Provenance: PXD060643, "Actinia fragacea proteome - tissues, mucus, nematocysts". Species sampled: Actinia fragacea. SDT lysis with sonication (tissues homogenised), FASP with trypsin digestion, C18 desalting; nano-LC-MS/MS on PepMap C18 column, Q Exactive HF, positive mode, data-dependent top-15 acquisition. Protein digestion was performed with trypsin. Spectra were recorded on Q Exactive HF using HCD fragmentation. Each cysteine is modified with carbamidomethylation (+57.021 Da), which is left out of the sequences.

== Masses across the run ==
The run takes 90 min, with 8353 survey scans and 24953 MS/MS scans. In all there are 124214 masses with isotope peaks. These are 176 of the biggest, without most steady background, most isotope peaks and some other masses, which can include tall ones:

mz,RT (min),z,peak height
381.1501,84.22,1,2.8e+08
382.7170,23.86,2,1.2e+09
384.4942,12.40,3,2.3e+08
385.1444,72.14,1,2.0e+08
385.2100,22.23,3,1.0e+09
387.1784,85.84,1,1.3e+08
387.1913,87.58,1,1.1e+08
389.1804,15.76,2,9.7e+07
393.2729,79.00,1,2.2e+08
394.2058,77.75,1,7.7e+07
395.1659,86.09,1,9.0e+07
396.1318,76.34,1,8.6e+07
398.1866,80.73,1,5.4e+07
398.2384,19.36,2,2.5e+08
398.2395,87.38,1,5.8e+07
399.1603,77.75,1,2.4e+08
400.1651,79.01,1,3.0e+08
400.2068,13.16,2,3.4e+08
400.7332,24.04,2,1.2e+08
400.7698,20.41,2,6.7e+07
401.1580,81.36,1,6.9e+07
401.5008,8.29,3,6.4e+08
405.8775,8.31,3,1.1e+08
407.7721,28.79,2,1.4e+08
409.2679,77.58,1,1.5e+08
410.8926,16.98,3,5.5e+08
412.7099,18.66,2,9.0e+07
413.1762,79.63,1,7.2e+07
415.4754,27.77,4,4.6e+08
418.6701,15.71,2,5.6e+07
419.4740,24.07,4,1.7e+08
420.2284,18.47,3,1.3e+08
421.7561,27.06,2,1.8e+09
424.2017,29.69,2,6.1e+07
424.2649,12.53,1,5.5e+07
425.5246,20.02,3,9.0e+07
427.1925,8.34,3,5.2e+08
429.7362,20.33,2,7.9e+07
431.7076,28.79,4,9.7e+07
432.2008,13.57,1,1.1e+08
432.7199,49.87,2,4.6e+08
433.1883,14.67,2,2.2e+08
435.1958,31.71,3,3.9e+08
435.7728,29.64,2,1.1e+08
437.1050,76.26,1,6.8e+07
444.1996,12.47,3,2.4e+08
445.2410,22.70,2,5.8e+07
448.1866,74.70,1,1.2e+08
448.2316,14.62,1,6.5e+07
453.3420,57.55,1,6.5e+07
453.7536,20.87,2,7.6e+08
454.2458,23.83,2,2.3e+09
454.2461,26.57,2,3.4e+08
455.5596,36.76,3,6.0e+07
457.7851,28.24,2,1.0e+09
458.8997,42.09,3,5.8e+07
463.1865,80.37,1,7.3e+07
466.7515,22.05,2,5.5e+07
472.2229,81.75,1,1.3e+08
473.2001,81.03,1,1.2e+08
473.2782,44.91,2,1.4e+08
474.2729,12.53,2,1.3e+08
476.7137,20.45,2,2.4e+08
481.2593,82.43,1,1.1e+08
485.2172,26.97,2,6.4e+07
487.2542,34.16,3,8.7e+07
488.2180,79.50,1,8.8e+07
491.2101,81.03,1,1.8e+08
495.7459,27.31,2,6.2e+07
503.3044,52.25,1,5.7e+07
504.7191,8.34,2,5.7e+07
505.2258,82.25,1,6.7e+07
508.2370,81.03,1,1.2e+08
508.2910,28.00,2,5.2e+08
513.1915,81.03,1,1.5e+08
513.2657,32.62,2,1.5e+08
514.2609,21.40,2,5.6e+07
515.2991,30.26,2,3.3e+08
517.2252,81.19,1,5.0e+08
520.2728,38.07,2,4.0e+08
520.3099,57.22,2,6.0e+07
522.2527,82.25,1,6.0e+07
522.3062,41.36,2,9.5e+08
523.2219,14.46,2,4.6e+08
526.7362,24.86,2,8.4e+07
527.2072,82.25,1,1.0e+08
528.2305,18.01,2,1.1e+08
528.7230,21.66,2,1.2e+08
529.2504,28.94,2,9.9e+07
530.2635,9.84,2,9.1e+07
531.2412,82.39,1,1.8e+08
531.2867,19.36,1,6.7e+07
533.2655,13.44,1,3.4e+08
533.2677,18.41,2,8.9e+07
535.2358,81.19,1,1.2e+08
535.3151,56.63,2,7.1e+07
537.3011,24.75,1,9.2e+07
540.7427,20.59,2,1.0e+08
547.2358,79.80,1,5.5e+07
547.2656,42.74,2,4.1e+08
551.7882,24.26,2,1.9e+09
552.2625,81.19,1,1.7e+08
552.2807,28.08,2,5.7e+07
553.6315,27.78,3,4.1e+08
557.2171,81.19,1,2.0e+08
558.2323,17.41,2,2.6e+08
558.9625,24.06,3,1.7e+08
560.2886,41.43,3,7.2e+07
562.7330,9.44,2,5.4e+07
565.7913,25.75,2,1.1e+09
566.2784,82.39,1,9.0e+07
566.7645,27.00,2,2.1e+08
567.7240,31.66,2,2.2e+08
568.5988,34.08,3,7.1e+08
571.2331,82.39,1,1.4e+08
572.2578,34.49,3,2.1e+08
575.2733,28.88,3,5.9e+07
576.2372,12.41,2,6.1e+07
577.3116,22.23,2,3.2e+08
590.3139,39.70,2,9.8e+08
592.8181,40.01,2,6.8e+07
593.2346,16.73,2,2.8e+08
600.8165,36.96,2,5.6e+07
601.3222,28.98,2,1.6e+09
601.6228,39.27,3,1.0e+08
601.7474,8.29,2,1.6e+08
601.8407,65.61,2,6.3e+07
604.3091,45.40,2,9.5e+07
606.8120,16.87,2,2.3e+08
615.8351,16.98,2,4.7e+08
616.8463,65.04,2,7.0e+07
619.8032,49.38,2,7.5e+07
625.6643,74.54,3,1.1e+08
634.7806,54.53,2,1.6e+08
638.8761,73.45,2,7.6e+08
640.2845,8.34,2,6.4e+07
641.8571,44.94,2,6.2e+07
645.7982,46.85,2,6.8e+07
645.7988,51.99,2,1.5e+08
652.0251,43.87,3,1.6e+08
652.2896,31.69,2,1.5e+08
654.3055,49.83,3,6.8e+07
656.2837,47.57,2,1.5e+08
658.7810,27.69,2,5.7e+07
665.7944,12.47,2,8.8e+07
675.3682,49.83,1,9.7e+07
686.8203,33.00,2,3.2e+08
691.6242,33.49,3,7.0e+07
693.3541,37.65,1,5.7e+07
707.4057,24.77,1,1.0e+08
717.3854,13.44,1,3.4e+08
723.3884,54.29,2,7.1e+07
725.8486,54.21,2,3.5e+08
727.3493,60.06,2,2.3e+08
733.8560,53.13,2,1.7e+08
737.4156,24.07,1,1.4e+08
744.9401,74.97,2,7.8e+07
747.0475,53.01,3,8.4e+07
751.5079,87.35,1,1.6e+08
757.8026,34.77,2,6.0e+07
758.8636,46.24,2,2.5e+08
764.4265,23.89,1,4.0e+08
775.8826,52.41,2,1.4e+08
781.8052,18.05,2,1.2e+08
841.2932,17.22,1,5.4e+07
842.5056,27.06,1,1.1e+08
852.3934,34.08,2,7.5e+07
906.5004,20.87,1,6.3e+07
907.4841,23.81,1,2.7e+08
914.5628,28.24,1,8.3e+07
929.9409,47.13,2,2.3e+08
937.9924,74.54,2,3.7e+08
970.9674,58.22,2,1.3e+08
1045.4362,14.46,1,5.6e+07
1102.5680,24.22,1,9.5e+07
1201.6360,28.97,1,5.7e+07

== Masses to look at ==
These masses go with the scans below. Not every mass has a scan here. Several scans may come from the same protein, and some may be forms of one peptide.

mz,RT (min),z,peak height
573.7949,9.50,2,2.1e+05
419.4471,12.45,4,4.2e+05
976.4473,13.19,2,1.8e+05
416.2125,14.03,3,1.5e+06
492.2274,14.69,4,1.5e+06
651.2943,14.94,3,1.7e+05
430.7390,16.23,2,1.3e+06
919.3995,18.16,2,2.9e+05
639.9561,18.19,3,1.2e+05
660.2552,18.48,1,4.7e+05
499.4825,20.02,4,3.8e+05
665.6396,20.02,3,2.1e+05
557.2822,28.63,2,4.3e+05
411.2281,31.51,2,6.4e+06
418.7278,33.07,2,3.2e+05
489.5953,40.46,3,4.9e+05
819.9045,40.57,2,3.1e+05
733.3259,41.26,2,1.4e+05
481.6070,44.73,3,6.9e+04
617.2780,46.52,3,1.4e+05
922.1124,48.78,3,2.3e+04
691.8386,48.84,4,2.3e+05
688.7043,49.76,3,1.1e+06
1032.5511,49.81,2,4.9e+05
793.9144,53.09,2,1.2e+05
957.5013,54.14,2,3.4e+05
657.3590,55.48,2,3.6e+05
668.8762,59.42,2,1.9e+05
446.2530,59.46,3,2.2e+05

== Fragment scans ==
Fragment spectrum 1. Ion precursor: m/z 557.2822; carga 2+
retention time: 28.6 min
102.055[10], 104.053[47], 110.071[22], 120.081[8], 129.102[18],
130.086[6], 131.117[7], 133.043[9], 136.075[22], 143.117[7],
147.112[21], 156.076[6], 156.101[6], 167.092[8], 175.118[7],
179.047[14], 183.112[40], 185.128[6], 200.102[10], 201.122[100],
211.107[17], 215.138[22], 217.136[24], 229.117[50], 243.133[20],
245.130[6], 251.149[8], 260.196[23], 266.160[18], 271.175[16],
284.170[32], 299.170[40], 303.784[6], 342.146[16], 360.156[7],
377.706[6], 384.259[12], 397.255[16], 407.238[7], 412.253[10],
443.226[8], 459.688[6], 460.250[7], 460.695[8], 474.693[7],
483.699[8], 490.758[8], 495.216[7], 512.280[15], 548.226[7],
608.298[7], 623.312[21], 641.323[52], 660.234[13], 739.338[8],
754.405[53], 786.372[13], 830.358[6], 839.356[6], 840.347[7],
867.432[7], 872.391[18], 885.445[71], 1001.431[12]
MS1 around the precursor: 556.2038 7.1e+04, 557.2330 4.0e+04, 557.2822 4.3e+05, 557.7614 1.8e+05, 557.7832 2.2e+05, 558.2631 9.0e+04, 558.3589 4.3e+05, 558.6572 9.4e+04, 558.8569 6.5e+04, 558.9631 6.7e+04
Plausible peptides:
1. EVMLEDLHK (high)
Source protein: Uncharacterized protein LOC116306116 (LOC116306116, A0A6P8IXB5, Actinia tenebrosa)
Ion assignments:
a2: 201.122
y7: 885.445
y6: 754.405
y5: 641.323
b2: 229.117
M immonium: 104.053
y2: 284.170
internal-ML-CO: 217.136
internal-LE-CO: 215.138
H immonium: 110.071
y5-H2O: 623.312
y1: 147.112
internal-LE: 243.133
y2-H2O: 266.160
y1-H2O: 129.102
b2-H2O: 211.107
y3: 397.255
b3-H2O: 342.146
y4: 512.280
a1: 102.055
y7++: 443.226
internal-LH: 251.149
b3: 360.156
internal-EDLH: 495.216
y7-H2O: 867.432
internal-ML: 245.130
y6++: 377.706
y1-NH3: 130.086

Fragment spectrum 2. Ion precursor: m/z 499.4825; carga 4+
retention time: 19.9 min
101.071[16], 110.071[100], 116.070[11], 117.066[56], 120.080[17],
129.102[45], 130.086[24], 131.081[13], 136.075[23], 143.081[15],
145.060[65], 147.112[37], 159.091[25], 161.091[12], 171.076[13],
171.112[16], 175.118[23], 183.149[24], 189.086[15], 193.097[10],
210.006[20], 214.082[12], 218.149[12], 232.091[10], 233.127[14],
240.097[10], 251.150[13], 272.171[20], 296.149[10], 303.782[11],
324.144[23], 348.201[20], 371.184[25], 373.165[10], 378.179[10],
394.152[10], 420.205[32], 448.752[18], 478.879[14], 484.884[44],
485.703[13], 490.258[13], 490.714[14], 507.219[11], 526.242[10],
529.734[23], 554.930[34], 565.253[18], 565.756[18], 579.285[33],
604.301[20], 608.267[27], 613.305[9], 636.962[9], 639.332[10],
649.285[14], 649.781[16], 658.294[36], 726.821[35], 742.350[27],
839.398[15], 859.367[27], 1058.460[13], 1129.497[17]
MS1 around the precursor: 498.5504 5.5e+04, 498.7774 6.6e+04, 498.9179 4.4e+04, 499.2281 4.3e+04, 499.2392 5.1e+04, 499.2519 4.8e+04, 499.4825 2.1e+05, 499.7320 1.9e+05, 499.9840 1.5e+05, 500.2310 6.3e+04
Plausible peptides:
1. SGSTPLHWAAQGGHTECAK (high)
Source protein: Osteoclast-stimulating factor 1 (LOC116295876, A0A6P8I444, Actinia tenebrosa)
Ion assignments:
H immonium: 110.071
b2: 145.060
a2: 117.066
y1-H2O: 129.102
y13+++: 484.884
y1: 147.112
y12++: 658.294
y13++: 726.821
y15+++: 554.930
y8: 859.367
y5: 608.267
W immonium: 159.091
y1-NH3: 130.086
internal-HW: 324.144
y10++: 529.734
internal-PLH: 348.201
y11++ isotope: 565.756
y11++: 565.253
y11: 1129.497
y12-NH3++: 649.781
Q immonium: 101.071
internal-AA: 143.081
internal-ST: 189.086
y12-H2O++: 649.285
y9-NH3++: 485.703
y10: 1058.460
internal-LH: 251.150
internal-ST-H2O: 171.076
internal-ST-CO: 161.091
b3-H2O: 214.082
y2: 218.149
y4: 507.219
y6++: 373.165
internal-HW-CO: 296.149
y3: 378.179
b3: 232.091

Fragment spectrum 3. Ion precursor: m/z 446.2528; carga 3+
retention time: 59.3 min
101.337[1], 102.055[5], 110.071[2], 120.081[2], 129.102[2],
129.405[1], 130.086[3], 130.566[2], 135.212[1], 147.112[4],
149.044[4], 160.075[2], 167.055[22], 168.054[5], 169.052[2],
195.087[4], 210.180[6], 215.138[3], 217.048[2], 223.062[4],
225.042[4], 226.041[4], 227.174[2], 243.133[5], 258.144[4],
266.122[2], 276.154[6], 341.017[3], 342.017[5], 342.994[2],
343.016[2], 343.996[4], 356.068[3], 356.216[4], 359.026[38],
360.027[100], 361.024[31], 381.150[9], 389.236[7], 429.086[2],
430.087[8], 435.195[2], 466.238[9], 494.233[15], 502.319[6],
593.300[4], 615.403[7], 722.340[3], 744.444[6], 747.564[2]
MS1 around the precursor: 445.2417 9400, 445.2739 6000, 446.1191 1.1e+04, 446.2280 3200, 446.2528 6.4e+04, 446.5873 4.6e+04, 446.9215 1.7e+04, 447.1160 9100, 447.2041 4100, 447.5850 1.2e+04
Plausible peptides:
1. GHADIVELLLEK (high)
Source protein: Osteoclast-stimulating factor 1 (LOC116295876, A0A6P8I444, Actinia tenebrosa)
Ion assignments:
b5: 494.233
b4: 381.150
a5: 466.238
y3: 389.236
y5: 615.403
y4: 502.319
y6: 744.444
y2: 276.154
E immonium: 102.055
y1: 147.112
b6: 593.300
y2-H2O: 258.144
internal-ELL: 356.216
b2: 195.087
b7: 722.340
y1-NH3: 130.086
b3: 266.122
H immonium: 110.071
y1-H2O: 129.102

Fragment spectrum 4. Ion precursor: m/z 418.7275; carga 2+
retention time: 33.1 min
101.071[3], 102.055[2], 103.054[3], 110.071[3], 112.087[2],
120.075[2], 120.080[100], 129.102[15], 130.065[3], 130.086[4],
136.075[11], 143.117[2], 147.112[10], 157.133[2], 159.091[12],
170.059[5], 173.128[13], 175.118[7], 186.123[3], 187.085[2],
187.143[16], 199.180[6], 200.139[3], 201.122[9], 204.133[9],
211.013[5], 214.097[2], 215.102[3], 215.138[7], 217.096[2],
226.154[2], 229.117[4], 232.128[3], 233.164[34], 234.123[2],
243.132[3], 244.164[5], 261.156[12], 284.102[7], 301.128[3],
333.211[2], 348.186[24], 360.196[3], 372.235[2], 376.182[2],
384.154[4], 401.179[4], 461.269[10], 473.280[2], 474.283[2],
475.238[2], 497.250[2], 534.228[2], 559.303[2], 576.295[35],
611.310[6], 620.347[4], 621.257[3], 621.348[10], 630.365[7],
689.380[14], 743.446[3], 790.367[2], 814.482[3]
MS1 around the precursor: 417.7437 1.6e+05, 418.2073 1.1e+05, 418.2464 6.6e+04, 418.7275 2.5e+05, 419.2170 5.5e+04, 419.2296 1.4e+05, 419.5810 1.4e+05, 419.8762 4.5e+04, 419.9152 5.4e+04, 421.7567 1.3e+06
Plausible peptides:
1. FLDISGGK (high)
Source protein: Basic leucine zipper and W2 domain-containing protein 1-like (LOC116300037, A0A6P8IBI0, Actinia tenebrosa)
Ion assignments:
F immonium: 120.080
b5: 576.295
a2: 233.164
y4: 348.186
y1-H2O: 129.102
y7: 689.380
internal-IS-CO: 173.128
b2: 261.156
y1: 147.112
y5: 461.269
y2: 204.133
internal-IS: 201.122
y1-NH3: 130.086
internal-LD: 229.117
y2-H2O: 186.123
b3: 376.182

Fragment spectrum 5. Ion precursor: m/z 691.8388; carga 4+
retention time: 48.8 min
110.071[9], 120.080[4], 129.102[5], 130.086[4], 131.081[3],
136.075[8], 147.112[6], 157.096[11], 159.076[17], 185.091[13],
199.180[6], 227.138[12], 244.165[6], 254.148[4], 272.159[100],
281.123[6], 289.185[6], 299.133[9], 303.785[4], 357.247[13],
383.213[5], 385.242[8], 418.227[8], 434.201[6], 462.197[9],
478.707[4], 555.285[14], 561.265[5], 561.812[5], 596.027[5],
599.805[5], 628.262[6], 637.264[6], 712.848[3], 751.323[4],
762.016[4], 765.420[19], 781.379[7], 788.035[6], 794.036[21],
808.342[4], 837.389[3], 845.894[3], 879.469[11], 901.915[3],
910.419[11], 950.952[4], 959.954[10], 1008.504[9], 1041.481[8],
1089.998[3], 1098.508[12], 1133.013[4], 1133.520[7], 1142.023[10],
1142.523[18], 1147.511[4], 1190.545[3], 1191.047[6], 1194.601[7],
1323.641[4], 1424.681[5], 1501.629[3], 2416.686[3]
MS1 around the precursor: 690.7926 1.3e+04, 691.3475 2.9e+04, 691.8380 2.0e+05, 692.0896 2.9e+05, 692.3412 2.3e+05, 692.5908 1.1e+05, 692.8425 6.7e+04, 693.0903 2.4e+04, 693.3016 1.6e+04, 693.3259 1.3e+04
Plausible peptides:
1. TGLIPSNYVEEHTESVENPLHEAAK (high)
Source protein: Osteoclast-stimulating factor 1 (LOC116295876, A0A6P8I444, Actinia tenebrosa)
Ion assignments:
b3: 272.159
y21+++: 794.036
y7: 765.420
y20++ isotope: 1142.523
b2: 159.076
y5: 555.285
a4: 357.247
internal-PS: 185.091
y19++: 1098.508
internal-PS-CO: 157.096
y8: 879.469
y16++: 910.419
y17++: 959.954
y20++: 1142.023
H immonium: 110.071
internal-PSN: 299.133
y9: 1008.504
internal-PSNY: 462.197
y18++: 1041.481
y4: 418.227
b4: 385.242
Y immonium: 136.075
y14++: 781.379
y11: 1194.601
y20-NH3++: 1133.520
y3: 289.185
y1: 147.112
a3: 244.165
internal-PSN-H2O: 281.123
y21++ isotope: 1191.047
internal-PSNYV: 561.265
y7++: 383.213
y1-H2O: 129.102
y13: 1424.681
y12: 1323.641
y17-H2O++: 950.952
y20-H2O++: 1133.013
b3-H2O: 254.148
y1-NH3: 130.086
y19-NH3++: 1089.998
y16-NH3++: 901.915
a2: 131.081
y13++: 712.848
y21++: 1190.545
y15-NH3++: 837.389
y15++: 845.894

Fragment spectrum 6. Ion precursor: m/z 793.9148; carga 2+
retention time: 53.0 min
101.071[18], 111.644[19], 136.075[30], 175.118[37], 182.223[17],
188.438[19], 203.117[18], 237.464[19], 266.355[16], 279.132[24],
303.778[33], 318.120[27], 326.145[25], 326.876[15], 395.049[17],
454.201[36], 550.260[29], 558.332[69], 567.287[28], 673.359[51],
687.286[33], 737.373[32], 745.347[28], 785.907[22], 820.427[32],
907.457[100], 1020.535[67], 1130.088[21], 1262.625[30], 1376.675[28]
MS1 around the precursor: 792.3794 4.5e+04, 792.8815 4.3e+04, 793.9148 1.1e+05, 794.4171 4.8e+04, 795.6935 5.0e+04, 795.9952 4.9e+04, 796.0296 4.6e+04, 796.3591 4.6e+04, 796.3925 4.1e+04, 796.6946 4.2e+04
Plausible peptides:
1. LPNNQLSFN[+0.9840]GNVLR (high)
Source protein: Hemicentin-2-like isoform X1 (LOC116287883, A0A6P8H4H4, Actinia tenebrosa)
Ion assignments:
y8: 907.457
y5: 558.332
y9: 1020.535
y6: 673.359
y1: 175.118
internal-PNNQ: 454.201
y13++: 737.373
y7: 820.427
b5-NH3: 550.260
b5: 567.287
y12: 1376.675
internal-PNN: 326.145
Q immonium: 101.071

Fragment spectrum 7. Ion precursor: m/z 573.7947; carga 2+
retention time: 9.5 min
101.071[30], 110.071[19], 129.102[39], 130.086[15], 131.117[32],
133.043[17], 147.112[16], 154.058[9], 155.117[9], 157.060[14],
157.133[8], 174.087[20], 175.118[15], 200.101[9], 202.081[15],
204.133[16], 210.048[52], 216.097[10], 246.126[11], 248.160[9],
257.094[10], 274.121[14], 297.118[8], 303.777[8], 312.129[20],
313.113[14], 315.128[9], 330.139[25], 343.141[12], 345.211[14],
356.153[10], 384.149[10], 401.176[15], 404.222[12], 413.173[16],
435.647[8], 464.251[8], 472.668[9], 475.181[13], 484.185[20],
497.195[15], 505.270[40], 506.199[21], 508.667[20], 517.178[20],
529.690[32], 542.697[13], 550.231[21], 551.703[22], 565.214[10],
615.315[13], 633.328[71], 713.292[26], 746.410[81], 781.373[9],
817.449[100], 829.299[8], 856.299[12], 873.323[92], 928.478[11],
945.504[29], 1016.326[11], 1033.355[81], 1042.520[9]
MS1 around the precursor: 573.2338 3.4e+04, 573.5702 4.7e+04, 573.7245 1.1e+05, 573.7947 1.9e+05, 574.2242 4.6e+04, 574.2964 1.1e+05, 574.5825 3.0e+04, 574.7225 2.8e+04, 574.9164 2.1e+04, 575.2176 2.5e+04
Plausible peptides:
1. NSQALQTTQR (high)
Source protein: Hemicentin-2-like isoform X1 (LOC116287883, A0A6P8H4H4, Actinia tenebrosa)
Ion assignments:
y7: 817.449
y6: 746.410
y5: 633.328
y4: 505.270
Q immonium: 101.071
y8: 945.504
b3: 330.139
b3-H2O: 312.129
a2: 174.087
b2: 202.081
y1: 175.118
b4: 401.176
b3-NH3: 313.113
y5-H2O: 615.315
y3: 404.222
y8-NH3: 928.478
b4-NH3: 384.149
y8-H2O++: 464.251

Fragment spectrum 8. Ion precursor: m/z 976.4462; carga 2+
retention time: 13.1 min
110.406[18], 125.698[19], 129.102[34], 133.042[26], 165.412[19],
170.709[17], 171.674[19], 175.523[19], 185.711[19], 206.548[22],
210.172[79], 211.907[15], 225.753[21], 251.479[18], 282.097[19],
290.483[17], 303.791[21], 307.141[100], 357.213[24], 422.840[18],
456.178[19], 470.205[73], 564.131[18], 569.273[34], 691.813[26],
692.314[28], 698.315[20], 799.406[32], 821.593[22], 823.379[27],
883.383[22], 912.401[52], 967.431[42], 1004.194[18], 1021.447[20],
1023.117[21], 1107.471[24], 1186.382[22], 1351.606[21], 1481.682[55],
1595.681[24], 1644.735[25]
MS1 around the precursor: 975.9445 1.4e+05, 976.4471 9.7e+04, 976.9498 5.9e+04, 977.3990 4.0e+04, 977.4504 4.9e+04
Plausible peptides:
1. KLDSTNANSHEGEVYCK (fairly high)
Source protein: Cysteine and glycine-rich protein 1-like (LOC116306377, A0A6P8IYN5, Actinia tenebrosa)
Ion assignments:
y2: 307.141
y3: 470.205
y16++: 912.401
prec-H2O++: 967.431
y4: 569.273
y1-H2O: 129.102
b13++: 692.314
b15++: 823.379
C(cam) immonium: 133.042
y14: 1595.681
b3: 357.213
y5: 698.315
y8: 1021.447

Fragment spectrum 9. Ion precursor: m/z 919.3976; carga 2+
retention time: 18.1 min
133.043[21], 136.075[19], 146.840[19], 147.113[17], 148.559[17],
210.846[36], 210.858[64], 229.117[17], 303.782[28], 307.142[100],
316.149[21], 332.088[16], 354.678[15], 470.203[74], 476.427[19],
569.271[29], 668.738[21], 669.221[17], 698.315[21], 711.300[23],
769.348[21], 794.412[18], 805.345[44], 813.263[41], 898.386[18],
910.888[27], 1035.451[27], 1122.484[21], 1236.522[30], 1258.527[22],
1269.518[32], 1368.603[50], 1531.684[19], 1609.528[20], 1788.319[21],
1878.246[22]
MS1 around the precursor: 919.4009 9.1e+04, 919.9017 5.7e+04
Relative to scan 8, this peptide measures about 114.10 Da lighter. Recurring here: that scan's y2, y3 and y4.
Plausible peptides:
1. LDSTNANSHEGE[+14.0157]VYCK (medium)
2. LDSTNANSHE[+14.0157]GEVYCK (very low)
The fragments leave the site open.
Source protein: Cysteine and glycine-rich protein 1-like (LOC116306377, A0A6P8IYN5, Actinia tenebrosa)
Ion assignments for the leading candidate:
y2: 307.142
y3: 470.203
b13: 1368.603
y14++: 805.345
b12: 1269.518
y10: 1236.522
y4: 569.271
prec-NH3++: 910.888
y8: 1035.451
y12++: 711.300
y9: 1122.484
C(cam) immonium: 133.043
b3: 316.149
b7-H2O: 698.315
y6: 769.348
Y immonium: 136.075
y7: 898.386
y1: 147.113
b2: 229.117

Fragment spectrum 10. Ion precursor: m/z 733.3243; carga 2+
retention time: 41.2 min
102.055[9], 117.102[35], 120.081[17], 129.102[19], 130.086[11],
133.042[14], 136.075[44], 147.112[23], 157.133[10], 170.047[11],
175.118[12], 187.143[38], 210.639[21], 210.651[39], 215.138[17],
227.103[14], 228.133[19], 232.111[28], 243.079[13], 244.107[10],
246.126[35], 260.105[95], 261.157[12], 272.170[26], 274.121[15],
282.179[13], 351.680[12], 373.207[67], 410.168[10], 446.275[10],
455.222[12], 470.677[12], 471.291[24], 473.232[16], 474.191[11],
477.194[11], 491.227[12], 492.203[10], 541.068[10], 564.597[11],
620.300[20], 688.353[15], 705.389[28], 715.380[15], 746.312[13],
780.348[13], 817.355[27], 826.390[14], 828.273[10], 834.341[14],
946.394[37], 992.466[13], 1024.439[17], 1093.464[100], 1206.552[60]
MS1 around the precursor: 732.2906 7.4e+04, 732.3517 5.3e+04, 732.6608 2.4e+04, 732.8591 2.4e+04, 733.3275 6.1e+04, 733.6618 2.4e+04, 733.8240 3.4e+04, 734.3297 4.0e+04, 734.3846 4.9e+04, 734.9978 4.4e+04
Plausible peptides:
1. VCIFEAEEDPEK (high)
Source protein: Basic leucine zipper and W2 domain-containing protein 1-like (LOC116300037, A0A6P8IBI0, Actinia tenebrosa)
Ion assignments:
b2: 260.105
y3: 373.207
y10: 1206.552
y8: 946.394
a2: 232.111
y7: 817.355
y1: 147.112
y1-H2O: 129.102
F immonium: 120.081
C(cam) immonium: 133.042
y6: 746.312
y1-NH3: 130.086
internal-FEAE: 477.194
E immonium: 102.055

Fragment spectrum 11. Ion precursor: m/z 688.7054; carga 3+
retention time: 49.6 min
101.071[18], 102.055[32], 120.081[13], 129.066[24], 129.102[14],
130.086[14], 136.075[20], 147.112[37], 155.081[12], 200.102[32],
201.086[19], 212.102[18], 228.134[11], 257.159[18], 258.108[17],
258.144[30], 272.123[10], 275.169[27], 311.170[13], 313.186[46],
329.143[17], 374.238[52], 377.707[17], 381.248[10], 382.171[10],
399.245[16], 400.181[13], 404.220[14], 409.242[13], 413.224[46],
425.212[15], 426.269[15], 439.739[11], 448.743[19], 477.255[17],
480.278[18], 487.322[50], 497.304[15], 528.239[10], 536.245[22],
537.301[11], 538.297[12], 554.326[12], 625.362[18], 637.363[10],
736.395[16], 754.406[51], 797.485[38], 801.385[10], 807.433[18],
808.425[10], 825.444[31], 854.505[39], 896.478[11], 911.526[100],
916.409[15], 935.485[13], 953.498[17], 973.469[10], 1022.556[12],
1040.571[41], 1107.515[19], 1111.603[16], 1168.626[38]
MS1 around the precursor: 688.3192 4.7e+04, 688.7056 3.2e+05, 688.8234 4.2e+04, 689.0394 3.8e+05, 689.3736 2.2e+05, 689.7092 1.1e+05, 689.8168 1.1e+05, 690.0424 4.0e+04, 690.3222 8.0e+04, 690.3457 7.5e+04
Plausible peptides:
1. QALLAGAEAAGAEGGPNVIVQK (high)
Source protein: Rho GDP-dissociation inhibitor 3 (LOC116295375, A0A6P8HUR1, Actinia tenebrosa)
Ion assignments:
y9: 911.526
y3: 374.238
b8: 754.406
y4: 487.322
b3: 313.186
y10: 1040.571
y8: 854.505
y7: 797.485
y12: 1168.626
y1: 147.112
b2: 200.102
E immonium: 102.055
b9: 825.444
y2-NH3: 258.144
y2: 275.169
internal-AG: 129.066
internal-AE: 201.086
internal-PN: 212.102
b5-NH3: 480.278
b9-H2O: 807.433
b7: 625.362
a1: 101.071
y2-H2O: 257.159
b11: 953.498
internal-AGAE: 329.143
internal-GAE: 258.108
y11: 1111.603
y7++: 399.245
b8-H2O: 736.395
b4: 426.269
b5: 497.304
y1-H2O: 129.102
y1-NH3: 130.086
internal-PNV: 311.170
b4-NH3: 409.242
b11-H2O: 935.485
b6: 554.326
internal-GP: 155.081
y10-H2O: 1022.556
b6-NH3: 537.301
b10: 896.478
internal-VQ: 228.134
internal-AEA: 272.123

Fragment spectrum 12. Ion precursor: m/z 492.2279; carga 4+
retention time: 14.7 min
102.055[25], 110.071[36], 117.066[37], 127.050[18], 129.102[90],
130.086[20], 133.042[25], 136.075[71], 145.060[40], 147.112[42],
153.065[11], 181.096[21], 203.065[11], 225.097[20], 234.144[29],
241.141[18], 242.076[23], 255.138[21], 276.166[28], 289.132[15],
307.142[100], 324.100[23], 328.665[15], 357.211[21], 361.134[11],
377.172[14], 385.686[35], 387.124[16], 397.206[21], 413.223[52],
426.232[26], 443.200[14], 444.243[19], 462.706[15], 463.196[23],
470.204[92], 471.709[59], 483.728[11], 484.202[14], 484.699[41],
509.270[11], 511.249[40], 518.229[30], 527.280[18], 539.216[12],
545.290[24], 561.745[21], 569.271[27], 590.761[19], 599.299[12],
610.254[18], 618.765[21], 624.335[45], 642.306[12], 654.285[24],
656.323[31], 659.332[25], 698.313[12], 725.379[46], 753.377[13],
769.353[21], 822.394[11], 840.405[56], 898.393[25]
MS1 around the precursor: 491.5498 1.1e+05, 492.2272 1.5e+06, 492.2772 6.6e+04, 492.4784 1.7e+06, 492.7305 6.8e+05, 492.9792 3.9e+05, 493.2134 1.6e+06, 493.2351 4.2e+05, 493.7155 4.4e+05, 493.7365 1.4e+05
Relative to scan 8, the neutral mass is about 14.00 Da heavier. Shared peaks include scan 8's b3, y2, y3 and y4.
Plausible peptides:
1. KLDSTNANSHEGE[+14.0157]VYCK (medium)
2. KLDSTNANSHE[+14.0157]GEVYCK (very low)
The fragments leave the site open.
Source protein: Cysteine and glycine-rich protein 1-like (LOC116306377, A0A6P8IYN5, Actinia tenebrosa), if the peptide is right
Ion assignments for the leading candidate:
y2: 307.142
y3: 470.204
y1-H2O: 129.102
Y immonium: 136.075
y1: 147.112
H immonium: 110.071
y8++: 518.229
y4: 569.271
b4-H2O: 426.232
y7: 898.393
E immonium: 102.055
C(cam) immonium: 133.042
b6: 659.332
b5: 545.290
y11++: 654.285
y9++: 561.745
b3: 357.211
y10++: 618.765
y6: 769.353
y1-NH3: 130.086
b11-NH3++: 590.761
b4: 444.243
b5-H2O: 527.280
y10-NH3++: 610.254
y2-H2O: 289.132
b6-NH3: 642.306

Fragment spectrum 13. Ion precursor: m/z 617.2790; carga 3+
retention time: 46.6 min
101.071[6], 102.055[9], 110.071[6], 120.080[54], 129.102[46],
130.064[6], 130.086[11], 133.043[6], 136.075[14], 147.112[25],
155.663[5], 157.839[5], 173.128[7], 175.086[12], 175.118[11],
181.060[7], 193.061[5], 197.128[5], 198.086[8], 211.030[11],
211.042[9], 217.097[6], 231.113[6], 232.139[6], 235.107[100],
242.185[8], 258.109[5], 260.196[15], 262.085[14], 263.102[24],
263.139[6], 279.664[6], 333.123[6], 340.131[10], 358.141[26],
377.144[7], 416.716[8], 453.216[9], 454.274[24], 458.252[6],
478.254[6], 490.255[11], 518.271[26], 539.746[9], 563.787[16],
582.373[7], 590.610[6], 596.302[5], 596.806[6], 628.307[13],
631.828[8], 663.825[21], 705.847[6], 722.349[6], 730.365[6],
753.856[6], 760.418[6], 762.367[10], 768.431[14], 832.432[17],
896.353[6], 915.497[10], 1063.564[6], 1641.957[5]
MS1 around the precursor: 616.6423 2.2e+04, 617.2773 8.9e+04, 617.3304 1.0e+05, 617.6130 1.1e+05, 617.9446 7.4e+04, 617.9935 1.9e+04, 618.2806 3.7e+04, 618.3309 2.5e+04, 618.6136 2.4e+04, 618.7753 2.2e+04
Plausible peptides:
1. DFNM[+15.9949]AEFFGEKPVM[+15.9949]R (high)
Source protein: Uncharacterized protein LOC116306116 (LOC116306116, A0A6P8IXB5, Actinia tenebrosa)
Ion assignments:
a2: 235.107
F immonium: 120.080
y4: 518.271
y4-CH4SO: 454.274
b2: 263.102
y11++: 663.825
y7: 832.432
y9++: 563.787
y7-CH4SO: 768.431
y10++: 628.307
y8++: 490.255
y1: 175.118
y8-CH4SO: 915.497
E immonium: 102.055
y7++: 416.716
y11-CH4SO++: 631.828
b3: 377.144
y5-CH4SO: 582.373
internal-NM[+15.9949]A: 333.123
y8-CH4SO++: 458.252

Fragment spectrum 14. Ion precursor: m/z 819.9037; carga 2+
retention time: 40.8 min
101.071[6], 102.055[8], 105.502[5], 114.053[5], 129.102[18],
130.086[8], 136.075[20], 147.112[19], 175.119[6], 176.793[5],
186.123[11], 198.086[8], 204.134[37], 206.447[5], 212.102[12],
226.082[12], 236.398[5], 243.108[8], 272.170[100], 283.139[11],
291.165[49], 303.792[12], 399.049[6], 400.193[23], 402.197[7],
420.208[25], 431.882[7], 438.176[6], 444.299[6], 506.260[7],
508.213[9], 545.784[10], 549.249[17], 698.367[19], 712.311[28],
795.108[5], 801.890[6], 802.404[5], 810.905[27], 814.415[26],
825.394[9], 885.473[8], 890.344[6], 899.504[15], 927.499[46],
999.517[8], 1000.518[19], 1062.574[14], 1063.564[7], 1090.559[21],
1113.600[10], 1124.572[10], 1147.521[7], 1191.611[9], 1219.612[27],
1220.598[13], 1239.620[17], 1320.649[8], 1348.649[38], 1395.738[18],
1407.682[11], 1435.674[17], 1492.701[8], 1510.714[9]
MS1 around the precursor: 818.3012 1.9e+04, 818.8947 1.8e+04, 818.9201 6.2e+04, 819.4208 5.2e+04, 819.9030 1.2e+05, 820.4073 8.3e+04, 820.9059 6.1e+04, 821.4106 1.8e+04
Plausible peptides:
1. NERPFGLIYEESGK (high)
Source protein: Uncharacterized protein LOC116306116 (LOC116306116, A0A6P8IXB5, Actinia tenebrosa)
Ion assignments:
y3: 291.165
b8: 927.499
b11: 1348.649
y2: 204.134
y6: 712.311
b10: 1219.612
prec-H2O++: 810.905
b7: 814.415
y4: 420.208
b3: 400.193
b9: 1090.559
Y immonium: 136.075
y1: 147.112
y12++: 698.367
y1-H2O: 129.102
y11: 1239.620
y5: 549.249
b12: 1435.674
a8: 899.504
a9: 1062.574
b2-H2O: 226.082
a12: 1407.682
y2-H2O: 186.123
b9++: 545.784
a10: 1191.611
y7: 825.394
E immonium: 102.055
b13: 1492.701
a11: 1320.649
y1-NH3: 130.086
y4-H2O: 402.197

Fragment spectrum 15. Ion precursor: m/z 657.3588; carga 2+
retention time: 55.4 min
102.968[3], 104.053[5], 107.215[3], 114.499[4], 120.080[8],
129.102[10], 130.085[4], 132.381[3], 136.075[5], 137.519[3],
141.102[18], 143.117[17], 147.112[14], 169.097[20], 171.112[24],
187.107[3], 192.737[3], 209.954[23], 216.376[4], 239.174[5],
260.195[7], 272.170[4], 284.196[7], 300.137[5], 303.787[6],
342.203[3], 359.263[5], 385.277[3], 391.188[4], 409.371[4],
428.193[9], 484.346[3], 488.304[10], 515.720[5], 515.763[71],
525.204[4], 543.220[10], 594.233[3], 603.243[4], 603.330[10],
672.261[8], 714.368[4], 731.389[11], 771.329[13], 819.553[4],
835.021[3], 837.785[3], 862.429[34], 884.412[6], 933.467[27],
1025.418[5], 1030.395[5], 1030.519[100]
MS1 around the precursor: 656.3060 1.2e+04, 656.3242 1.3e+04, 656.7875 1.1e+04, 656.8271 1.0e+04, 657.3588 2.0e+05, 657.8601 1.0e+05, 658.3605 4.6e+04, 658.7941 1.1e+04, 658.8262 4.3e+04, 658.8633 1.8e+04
Plausible peptides:
1. GLIPAMQDEVLK (high)
Source protein: Uncharacterized protein LOC116306116 (LOC116306116, A0A6P8IXB5, Actinia tenebrosa)
Ion assignments:
y9: 1030.519
y9++: 515.763
y7: 862.429
y8: 933.467
b2: 171.112
internal-PA: 169.097
internal-PA-CO: 141.102
a2: 143.117
y1: 147.112
y6: 731.389
internal-PAMQD: 543.220
y5: 603.330
y4: 488.304
y1-H2O: 129.102
internal-PAMQ: 428.193
internal-PAMQDE: 672.261
y2: 260.195
b3: 284.196
y3: 359.263
internal-PAM: 300.137
M immonium: 104.053
y6-NH3: 714.368
y1-NH3: 130.085
internal-EVL: 342.203

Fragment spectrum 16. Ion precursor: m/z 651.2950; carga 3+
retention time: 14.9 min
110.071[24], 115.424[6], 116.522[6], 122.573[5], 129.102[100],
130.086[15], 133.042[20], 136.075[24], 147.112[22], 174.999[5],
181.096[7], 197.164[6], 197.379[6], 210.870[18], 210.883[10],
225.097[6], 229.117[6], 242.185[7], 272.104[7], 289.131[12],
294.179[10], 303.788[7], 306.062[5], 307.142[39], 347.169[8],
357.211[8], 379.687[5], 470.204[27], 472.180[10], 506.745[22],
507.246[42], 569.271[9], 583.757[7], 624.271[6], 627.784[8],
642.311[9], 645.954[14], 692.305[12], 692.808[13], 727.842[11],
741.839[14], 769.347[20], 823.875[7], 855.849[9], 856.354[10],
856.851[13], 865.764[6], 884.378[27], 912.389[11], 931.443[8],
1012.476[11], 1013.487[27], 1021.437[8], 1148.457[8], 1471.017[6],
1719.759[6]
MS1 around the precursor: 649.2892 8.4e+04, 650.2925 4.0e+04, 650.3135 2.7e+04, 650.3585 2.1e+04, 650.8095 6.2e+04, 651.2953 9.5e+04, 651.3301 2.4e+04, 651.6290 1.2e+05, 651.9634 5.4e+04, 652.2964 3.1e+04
The same neutral mass as scan 8, in a different charge state, but 2 min later. Shared peaks include scan 8's b3, b13++, y2, y3, y4, y8 and y16++.
Plausible peptides:
1. KLDSTNANSHEGEVYCK (high)
Source protein: Cysteine and glycine-rich protein 1-like (LOC116306377, A0A6P8IYN5, Actinia tenebrosa)
Ion assignments:
y1-H2O: 129.102
y2: 307.142
y3: 470.204
y7: 884.378
Y immonium: 136.075
H immonium: 110.071
y1: 147.112
C(cam) immonium: 133.042
y1-NH3: 130.086
b14++: 741.839
b13++ isotope: 692.808
y15++ 2nd isotope: 856.851
y2-H2O: 289.131
b13++: 692.305
y16++: 912.389
y15++ isotope: 856.354
y4: 569.271
b6-NH3: 642.311
y15++: 855.849
b3: 357.211
b9: 931.443
y8: 1021.437
b12++: 627.784
b2: 242.185

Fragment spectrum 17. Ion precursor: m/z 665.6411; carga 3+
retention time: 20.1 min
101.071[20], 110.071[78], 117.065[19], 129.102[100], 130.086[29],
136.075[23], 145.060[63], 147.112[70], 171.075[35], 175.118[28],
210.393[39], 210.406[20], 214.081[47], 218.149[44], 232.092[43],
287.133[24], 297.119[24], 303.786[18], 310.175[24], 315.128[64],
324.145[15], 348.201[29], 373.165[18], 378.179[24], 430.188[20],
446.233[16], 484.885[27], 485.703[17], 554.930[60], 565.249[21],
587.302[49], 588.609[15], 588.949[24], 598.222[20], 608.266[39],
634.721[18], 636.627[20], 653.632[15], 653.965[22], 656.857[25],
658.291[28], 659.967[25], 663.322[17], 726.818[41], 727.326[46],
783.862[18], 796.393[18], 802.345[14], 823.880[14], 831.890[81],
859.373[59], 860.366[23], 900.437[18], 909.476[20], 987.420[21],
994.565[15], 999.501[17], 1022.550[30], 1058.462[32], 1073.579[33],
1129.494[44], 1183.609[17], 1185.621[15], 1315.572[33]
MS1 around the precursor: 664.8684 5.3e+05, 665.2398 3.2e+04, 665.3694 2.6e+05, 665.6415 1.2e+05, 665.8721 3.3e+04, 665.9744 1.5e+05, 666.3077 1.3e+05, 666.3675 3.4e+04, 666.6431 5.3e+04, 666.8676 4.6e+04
The same neutral mass as scan 2, at another charge and at about the same time. Shared peaks include that scan's y5, y6++, y8, y10, y11, y11++, y12++ and y13++.
Plausible peptides:
1. SGSTPLHWAAQGGHTECAK (high)
Source protein: Osteoclast-stimulating factor 1 (LOC116295876, A0A6P8I444, Actinia tenebrosa)
Ion assignments:
y1-H2O: 129.102
y15++: 831.890
H immonium: 110.071
y1: 147.112
b4-H2O: 315.128
b2: 145.060
y8: 859.373
b3-H2O: 214.081
y6-H2O: 727.326
y11: 1129.494
y2: 218.149
b3: 232.092
y13++: 726.818
y5: 608.266
y12: 1315.572
y10: 1058.462
internal-PLH: 348.201
y1-NH3: 130.086
y12++: 658.291
prec-NH3+++: 659.967
y3: 378.179
y11++: 565.249
y9: 987.420
y18+++: 636.627
b5: 430.188
Q immonium: 101.071
a2: 117.065
y6++: 373.165
y9-NH3++: 485.703
y16+++: 588.609
internal-HW: 324.145
y7: 802.345

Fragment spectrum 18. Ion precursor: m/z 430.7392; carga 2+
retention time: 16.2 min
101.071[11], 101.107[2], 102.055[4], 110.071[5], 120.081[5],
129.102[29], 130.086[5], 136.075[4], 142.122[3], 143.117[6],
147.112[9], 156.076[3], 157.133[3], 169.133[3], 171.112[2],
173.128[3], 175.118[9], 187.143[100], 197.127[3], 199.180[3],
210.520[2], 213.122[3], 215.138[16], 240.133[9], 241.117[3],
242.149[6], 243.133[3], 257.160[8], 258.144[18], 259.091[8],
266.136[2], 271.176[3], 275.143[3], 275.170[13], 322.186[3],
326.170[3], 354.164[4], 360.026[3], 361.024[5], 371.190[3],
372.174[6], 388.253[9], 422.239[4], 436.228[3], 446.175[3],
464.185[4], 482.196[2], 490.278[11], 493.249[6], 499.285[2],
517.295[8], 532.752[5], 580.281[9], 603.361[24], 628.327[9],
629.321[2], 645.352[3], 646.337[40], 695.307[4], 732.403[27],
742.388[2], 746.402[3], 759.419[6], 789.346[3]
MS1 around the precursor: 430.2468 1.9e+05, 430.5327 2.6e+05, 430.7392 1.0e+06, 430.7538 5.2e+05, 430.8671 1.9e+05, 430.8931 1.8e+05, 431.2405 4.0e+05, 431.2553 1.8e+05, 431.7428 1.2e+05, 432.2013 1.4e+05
Plausible peptides:
1. TLEEIQK (medium)
2. TIEELQK (very low)
Mass alone cannot separate the I and L versions.
Source protein: Rho GDP-dissociation inhibitor 3 (LOC116295375, A0A6P8HUR1, Actinia tenebrosa)
Ion assignments for the leading candidate:
a2: 187.143
y5: 646.337
y1-H2O: 129.102
y2-NH3: 258.144
b2: 215.138
y2: 275.170
Q immonium: 101.071
y1: 147.112
y3: 388.253
y5-H2O: 628.327
internal-EE: 259.091
y2-H2O: 257.160
y4: 517.295
internal-IQ: 242.149
y6: 759.419
internal-LEE: 372.174
y1-NH3: 130.086
E immonium: 102.055
internal-LEE-H2O: 354.164
internal-LE: 243.133
b2-H2O: 197.127
b3-H2O: 326.170
internal-EIQ: 371.190
y4-H2O: 499.285
K immonium: 101.107
y6-NH3: 742.388
Looks chimeric with: EGHGTIDSGNFR, charge 3, m/z 430.53; its peaks: y1 175.118, y2 322.186, y3 436.228, b5 482.196, y4 493.249, y5 580.281, y6 695.307

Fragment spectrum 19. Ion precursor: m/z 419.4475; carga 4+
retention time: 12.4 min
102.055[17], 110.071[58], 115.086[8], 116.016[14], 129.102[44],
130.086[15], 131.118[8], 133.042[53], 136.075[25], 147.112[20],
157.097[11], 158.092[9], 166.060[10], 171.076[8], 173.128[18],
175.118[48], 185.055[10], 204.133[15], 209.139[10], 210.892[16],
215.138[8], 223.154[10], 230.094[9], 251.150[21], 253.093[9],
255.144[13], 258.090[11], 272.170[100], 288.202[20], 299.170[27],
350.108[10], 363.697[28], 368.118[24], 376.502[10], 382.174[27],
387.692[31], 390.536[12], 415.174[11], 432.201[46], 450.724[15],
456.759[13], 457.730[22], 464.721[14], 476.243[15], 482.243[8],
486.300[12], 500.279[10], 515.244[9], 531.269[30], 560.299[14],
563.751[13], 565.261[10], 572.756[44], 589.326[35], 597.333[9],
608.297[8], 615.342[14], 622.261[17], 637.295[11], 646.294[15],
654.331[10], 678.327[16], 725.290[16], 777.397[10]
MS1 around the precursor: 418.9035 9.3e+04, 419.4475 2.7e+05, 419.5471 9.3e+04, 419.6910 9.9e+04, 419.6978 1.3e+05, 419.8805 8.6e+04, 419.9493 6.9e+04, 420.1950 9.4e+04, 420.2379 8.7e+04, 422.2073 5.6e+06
Plausible peptides:
1. DDHVARPHTDVCPR (high)
Source protein: Cysteine and glycine-rich protein 1-like (LOC116306377, A0A6P8IYN5, Actinia tenebrosa)
Ion assignments:
y2: 272.170
H immonium: 110.071
C(cam) immonium: 133.042
y1: 175.118
y3: 432.201
b10++: 572.756
y4: 531.269
b10+++: 382.174
b3: 368.118
y5: 646.294
b8++: 464.721
b10-H2O++: 563.751
y2-NH3: 255.144
y3-NH3: 415.174
b3-H2O: 350.108
y11++: 654.331
b9++: 515.244
y1-NH3: 158.092
y12+++: 482.243

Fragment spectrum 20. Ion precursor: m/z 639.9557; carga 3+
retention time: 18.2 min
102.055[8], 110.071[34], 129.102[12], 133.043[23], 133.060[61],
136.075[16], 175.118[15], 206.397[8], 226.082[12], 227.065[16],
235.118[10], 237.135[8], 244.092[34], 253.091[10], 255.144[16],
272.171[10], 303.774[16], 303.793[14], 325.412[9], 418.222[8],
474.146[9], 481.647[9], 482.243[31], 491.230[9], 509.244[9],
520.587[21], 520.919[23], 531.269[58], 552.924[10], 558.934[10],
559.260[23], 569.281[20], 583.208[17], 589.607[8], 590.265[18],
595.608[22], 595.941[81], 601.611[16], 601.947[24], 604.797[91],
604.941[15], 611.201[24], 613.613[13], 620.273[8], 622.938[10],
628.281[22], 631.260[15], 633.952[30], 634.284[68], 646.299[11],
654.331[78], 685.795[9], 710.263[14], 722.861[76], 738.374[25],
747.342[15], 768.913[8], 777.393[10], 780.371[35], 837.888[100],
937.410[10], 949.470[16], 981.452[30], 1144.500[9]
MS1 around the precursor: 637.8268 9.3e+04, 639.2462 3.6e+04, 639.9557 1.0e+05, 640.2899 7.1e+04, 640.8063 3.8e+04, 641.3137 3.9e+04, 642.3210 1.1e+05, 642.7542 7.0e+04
Against scan 19, this peptide measures about 243.08 Da heavier. Shared peaks include that scan's y1, y2, y4, y5 and y11++. Moved by the same mass: scan 19's b3 to 611.201 (b5 here).
Plausible peptides:
1. DQDDHVARPHTDVCPR (high)
Source protein: Cysteine and glycine-rich protein 1-like (LOC116306377, A0A6P8IYN5, Actinia tenebrosa)
Ion assignments:
y14++: 837.888
y10++: 604.797
y11++: 654.331
y12++: 722.861
prec-NH3+++: 634.284
y4: 531.269
y13++: 780.371
H immonium: 110.071
b2: 244.092
y8: 981.452
prec-H2O+++: 633.952
y15+++ isotope: 601.947
b5: 611.201
y13+++ isotope: 520.919
C(cam) immonium: 133.043
y5-H2O: 628.281
y13+++: 520.587
y9++: 569.281
a5: 583.208
y15+++: 601.611
b2-NH3: 227.065
y2-NH3: 255.144
y1: 175.118
y6: 747.342
b2-H2O: 226.082
y5: 646.299
b8: 937.410
internal-DH: 253.091
internal-PH: 235.118
y2: 272.171
y8++: 491.230
b4: 474.146
internal-HV: 237.135

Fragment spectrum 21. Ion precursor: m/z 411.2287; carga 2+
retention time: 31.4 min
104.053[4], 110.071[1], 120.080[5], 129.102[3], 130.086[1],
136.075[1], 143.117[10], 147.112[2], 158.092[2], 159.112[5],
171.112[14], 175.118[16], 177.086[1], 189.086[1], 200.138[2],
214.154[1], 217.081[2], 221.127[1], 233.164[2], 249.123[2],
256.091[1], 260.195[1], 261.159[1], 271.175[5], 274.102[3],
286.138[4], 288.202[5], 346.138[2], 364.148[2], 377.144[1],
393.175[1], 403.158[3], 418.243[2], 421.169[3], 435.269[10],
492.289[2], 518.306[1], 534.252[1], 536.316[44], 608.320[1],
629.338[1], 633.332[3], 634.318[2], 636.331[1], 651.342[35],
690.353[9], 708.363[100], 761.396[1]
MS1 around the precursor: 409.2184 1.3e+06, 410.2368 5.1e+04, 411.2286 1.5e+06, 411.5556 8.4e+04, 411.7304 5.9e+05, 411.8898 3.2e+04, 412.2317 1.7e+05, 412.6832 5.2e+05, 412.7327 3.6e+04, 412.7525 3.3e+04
Plausible peptides:
1. LGDTFIR (high)
Source protein: Uncharacterized protein LOC116306116 (LOC116306116, A0A6P8IXB5, Actinia tenebrosa)
Ion assignments:
y6: 708.363
y4: 536.316
y5: 651.342
y1: 175.118
b2: 171.112
a2: 143.117
y3: 435.269
y6-H2O: 690.353
y2-NH3: 271.175
y2: 288.202
F immonium: 120.080
b3: 286.138
internal-GDTF: 421.169
y5-H2O: 633.332
internal-GDT: 274.102
internal-DTF-H2O: 346.138
y3-NH3: 418.243
internal-FI-CO: 233.164
y1-NH3: 158.092
internal-TF: 249.123
y5-NH3: 634.318
internal-DT: 217.081
internal-DTF: 364.148
y4-H2O: 518.306
b5: 534.252
internal-DT-CO: 189.086
internal-FI: 261.159
internal-TF-CO: 221.127
internal-GDT-H2O: 256.091

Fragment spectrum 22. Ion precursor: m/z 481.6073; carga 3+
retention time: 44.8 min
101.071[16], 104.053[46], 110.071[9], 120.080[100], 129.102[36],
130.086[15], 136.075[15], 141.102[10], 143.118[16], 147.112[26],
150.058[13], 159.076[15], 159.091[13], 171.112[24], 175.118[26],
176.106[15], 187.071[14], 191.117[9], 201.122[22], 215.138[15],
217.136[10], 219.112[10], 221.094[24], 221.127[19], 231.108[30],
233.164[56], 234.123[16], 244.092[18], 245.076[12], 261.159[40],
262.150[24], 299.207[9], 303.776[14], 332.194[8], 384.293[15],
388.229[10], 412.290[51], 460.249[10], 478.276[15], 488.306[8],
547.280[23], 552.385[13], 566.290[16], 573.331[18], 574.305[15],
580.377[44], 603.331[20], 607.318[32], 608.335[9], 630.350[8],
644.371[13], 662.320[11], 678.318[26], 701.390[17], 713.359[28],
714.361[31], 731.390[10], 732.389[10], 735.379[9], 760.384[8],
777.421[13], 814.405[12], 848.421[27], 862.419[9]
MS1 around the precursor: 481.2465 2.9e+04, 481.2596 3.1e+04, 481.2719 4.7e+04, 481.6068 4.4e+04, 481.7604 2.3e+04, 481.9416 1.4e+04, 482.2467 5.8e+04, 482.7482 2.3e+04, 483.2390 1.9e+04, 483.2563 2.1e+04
Plausible peptides:
1. KGLIPAMQDEVLK isolated at M+1 (high)
Source protein: Uncharacterized protein LOC116306116 (LOC116306116, A0A6P8IXB5, Actinia tenebrosa)
Ion assignments:
b4: 412.290
M immonium: 104.053
b6: 580.377
y1-H2O: 129.102
y6-NH3: 714.361
y1: 147.112
y5: 603.331
Q immonium: 101.071
a4: 384.293
y1-NH3: 130.086
a6: 552.385
b3-H2O++: 141.102
y6 isotope: 732.389
y6: 731.390
b3: 299.207
y4: 488.306

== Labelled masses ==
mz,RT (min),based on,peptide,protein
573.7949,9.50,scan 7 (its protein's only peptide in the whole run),NSQALQTTQR,Hemicentin-2-like isoform X1 (A0A6P8H4H4) (rests on one peptide)
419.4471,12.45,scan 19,DDHVARPHTDVCPR,Cysteine and glycine-rich protein 1-like (A0A6P8IYN5)
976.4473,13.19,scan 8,KLDSTNANSHEGEVYCK,Cysteine and glycine-rich protein 1-like (A0A6P8IYN5)
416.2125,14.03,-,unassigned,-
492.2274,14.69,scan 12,KLDSTNANSHEGE[+14.0157]VYCK (uncertain),"Cysteine and glycine-rich protein 1-like (A0A6P8IYN5), if the peptide is right"
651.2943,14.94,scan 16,KLDSTNANSHEGEVYCK,Cysteine and glycine-rich protein 1-like (A0A6P8IYN5)
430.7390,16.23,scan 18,TLEEIQK (I or L uncertain),Rho GDP-dissociation inhibitor 3 (A0A6P8HUR1)
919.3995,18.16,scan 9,LDSTNANSHEGE[+14.0157]VYCK (site uncertain),Cysteine and glycine-rich protein 1-like (A0A6P8IYN5)
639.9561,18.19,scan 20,DQDDHVARPHTDVCPR,Cysteine and glycine-rich protein 1-like (A0A6P8IYN5)
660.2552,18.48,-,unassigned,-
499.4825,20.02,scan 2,SGSTPLHWAAQGGHTECAK,Osteoclast-stimulating factor 1 (A0A6P8I444)
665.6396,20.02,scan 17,SGSTPLHWAAQGGHTECAK,Osteoclast-stimulating factor 1 (A0A6P8I444)
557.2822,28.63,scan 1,EVMLEDLHK,Uncharacterized protein LOC116306116 (A0A6P8IXB5)
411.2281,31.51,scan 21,LGDTFIR,Uncharacterized protein LOC116306116 (A0A6P8IXB5)
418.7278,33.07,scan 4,FLDISGGK,Basic leucine zipper and W2 domain-containing protein 1-like (A0A6P8IBI0)
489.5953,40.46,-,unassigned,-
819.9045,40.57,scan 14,NERPFGLIYEESGK,Uncharacterized protein LOC116306116 (A0A6P8IXB5)
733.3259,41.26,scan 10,VCIFEAEEDPEK,Basic leucine zipper and W2 domain-containing protein 1-like (A0A6P8IBI0)
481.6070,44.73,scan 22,KGLIPAMQDEVLK isolated at M+1,Uncharacterized protein LOC116306116 (A0A6P8IXB5)
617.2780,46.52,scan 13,DFNM[+15.9949]AEFFGEKPVM[+15.9949]R,Uncharacterized protein LOC116306116 (A0A6P8IXB5)
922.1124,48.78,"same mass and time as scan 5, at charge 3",TGLIPSNYVEEHTESVENPLHEAAK,Osteoclast-stimulating factor 1 (A0A6P8I444)
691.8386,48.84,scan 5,TGLIPSNYVEEHTESVENPLHEAAK,Osteoclast-stimulating factor 1 (A0A6P8I444)
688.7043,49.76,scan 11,QALLAGAEAAGAEGGPNVIVQK,Rho GDP-dissociation inhibitor 3 (A0A6P8HUR1)
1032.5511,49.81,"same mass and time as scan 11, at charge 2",QALLAGAEAAGAEGGPNVIVQK,Rho GDP-dissociation inhibitor 3 (A0A6P8HUR1)
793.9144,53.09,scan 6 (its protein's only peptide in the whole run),LPNNQLSFN[+0.9840]GNVLR,Hemicentin-2-like isoform X1 (A0A6P8H4H4) (rests on one peptide)
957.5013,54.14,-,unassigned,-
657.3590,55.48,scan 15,GLIPAMQDEVLK,Uncharacterized protein LOC116306116 (A0A6P8IXB5)
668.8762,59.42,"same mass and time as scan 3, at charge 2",GHADIVELLLEK,Osteoclast-stimulating factor 1 (A0A6P8I444)
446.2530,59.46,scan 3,GHADIVELLLEK,Osteoclast-stimulating factor 1 (A0A6P8I444)

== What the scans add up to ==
- Scans 1, 13, 14, 15, 21 and 22: 6 peptides of Uncharacterized protein LOC116306116 (LOC116306116, A0A6P8IXB5, Actinia tenebrosa). These scans cover residues 78-84, 205-218, 354-368, 402-410 and 545-557 of its 558 residues.
- Scans 2, 3, 5 and 17: 3 peptides of Osteoclast-stimulating factor 1 (LOC116295876, A0A6P8I444, Actinia tenebrosa). These scans cover residues 63-87, 110-128 and 156-167 of its 212 residues.
- Scans 4 and 10: 2 peptides of Basic leucine zipper and W2 domain-containing protein 1-like (LOC116300037, A0A6P8IBI0, Actinia tenebrosa). These scans cover residues 53-60 and 99-110 of its 424 residues.
- Scans 6 and 7: 2 peptides of Hemicentin-2-like isoform X1 (LOC116287883, A0A6P8H4H4, Actinia tenebrosa). These scans cover residues 73-86 and 367-376 of its 433 residues.
- Scans 8, 9, 16, 19 and 20: 4 peptides of Cysteine and glycine-rich protein 1-like (LOC116306377, A0A6P8IYN5, Actinia tenebrosa). These scans cover residues 3-18 and 182-198 of its 223 residues. Scan 12 may belong here too.
- Scans 11 and 18: 2 peptides of Rho GDP-dissociation inhibitor 3 (LOC116295375, A0A6P8HUR1, Actinia tenebrosa). These scans cover residues 30-36 and 49-70 of its 198 residues.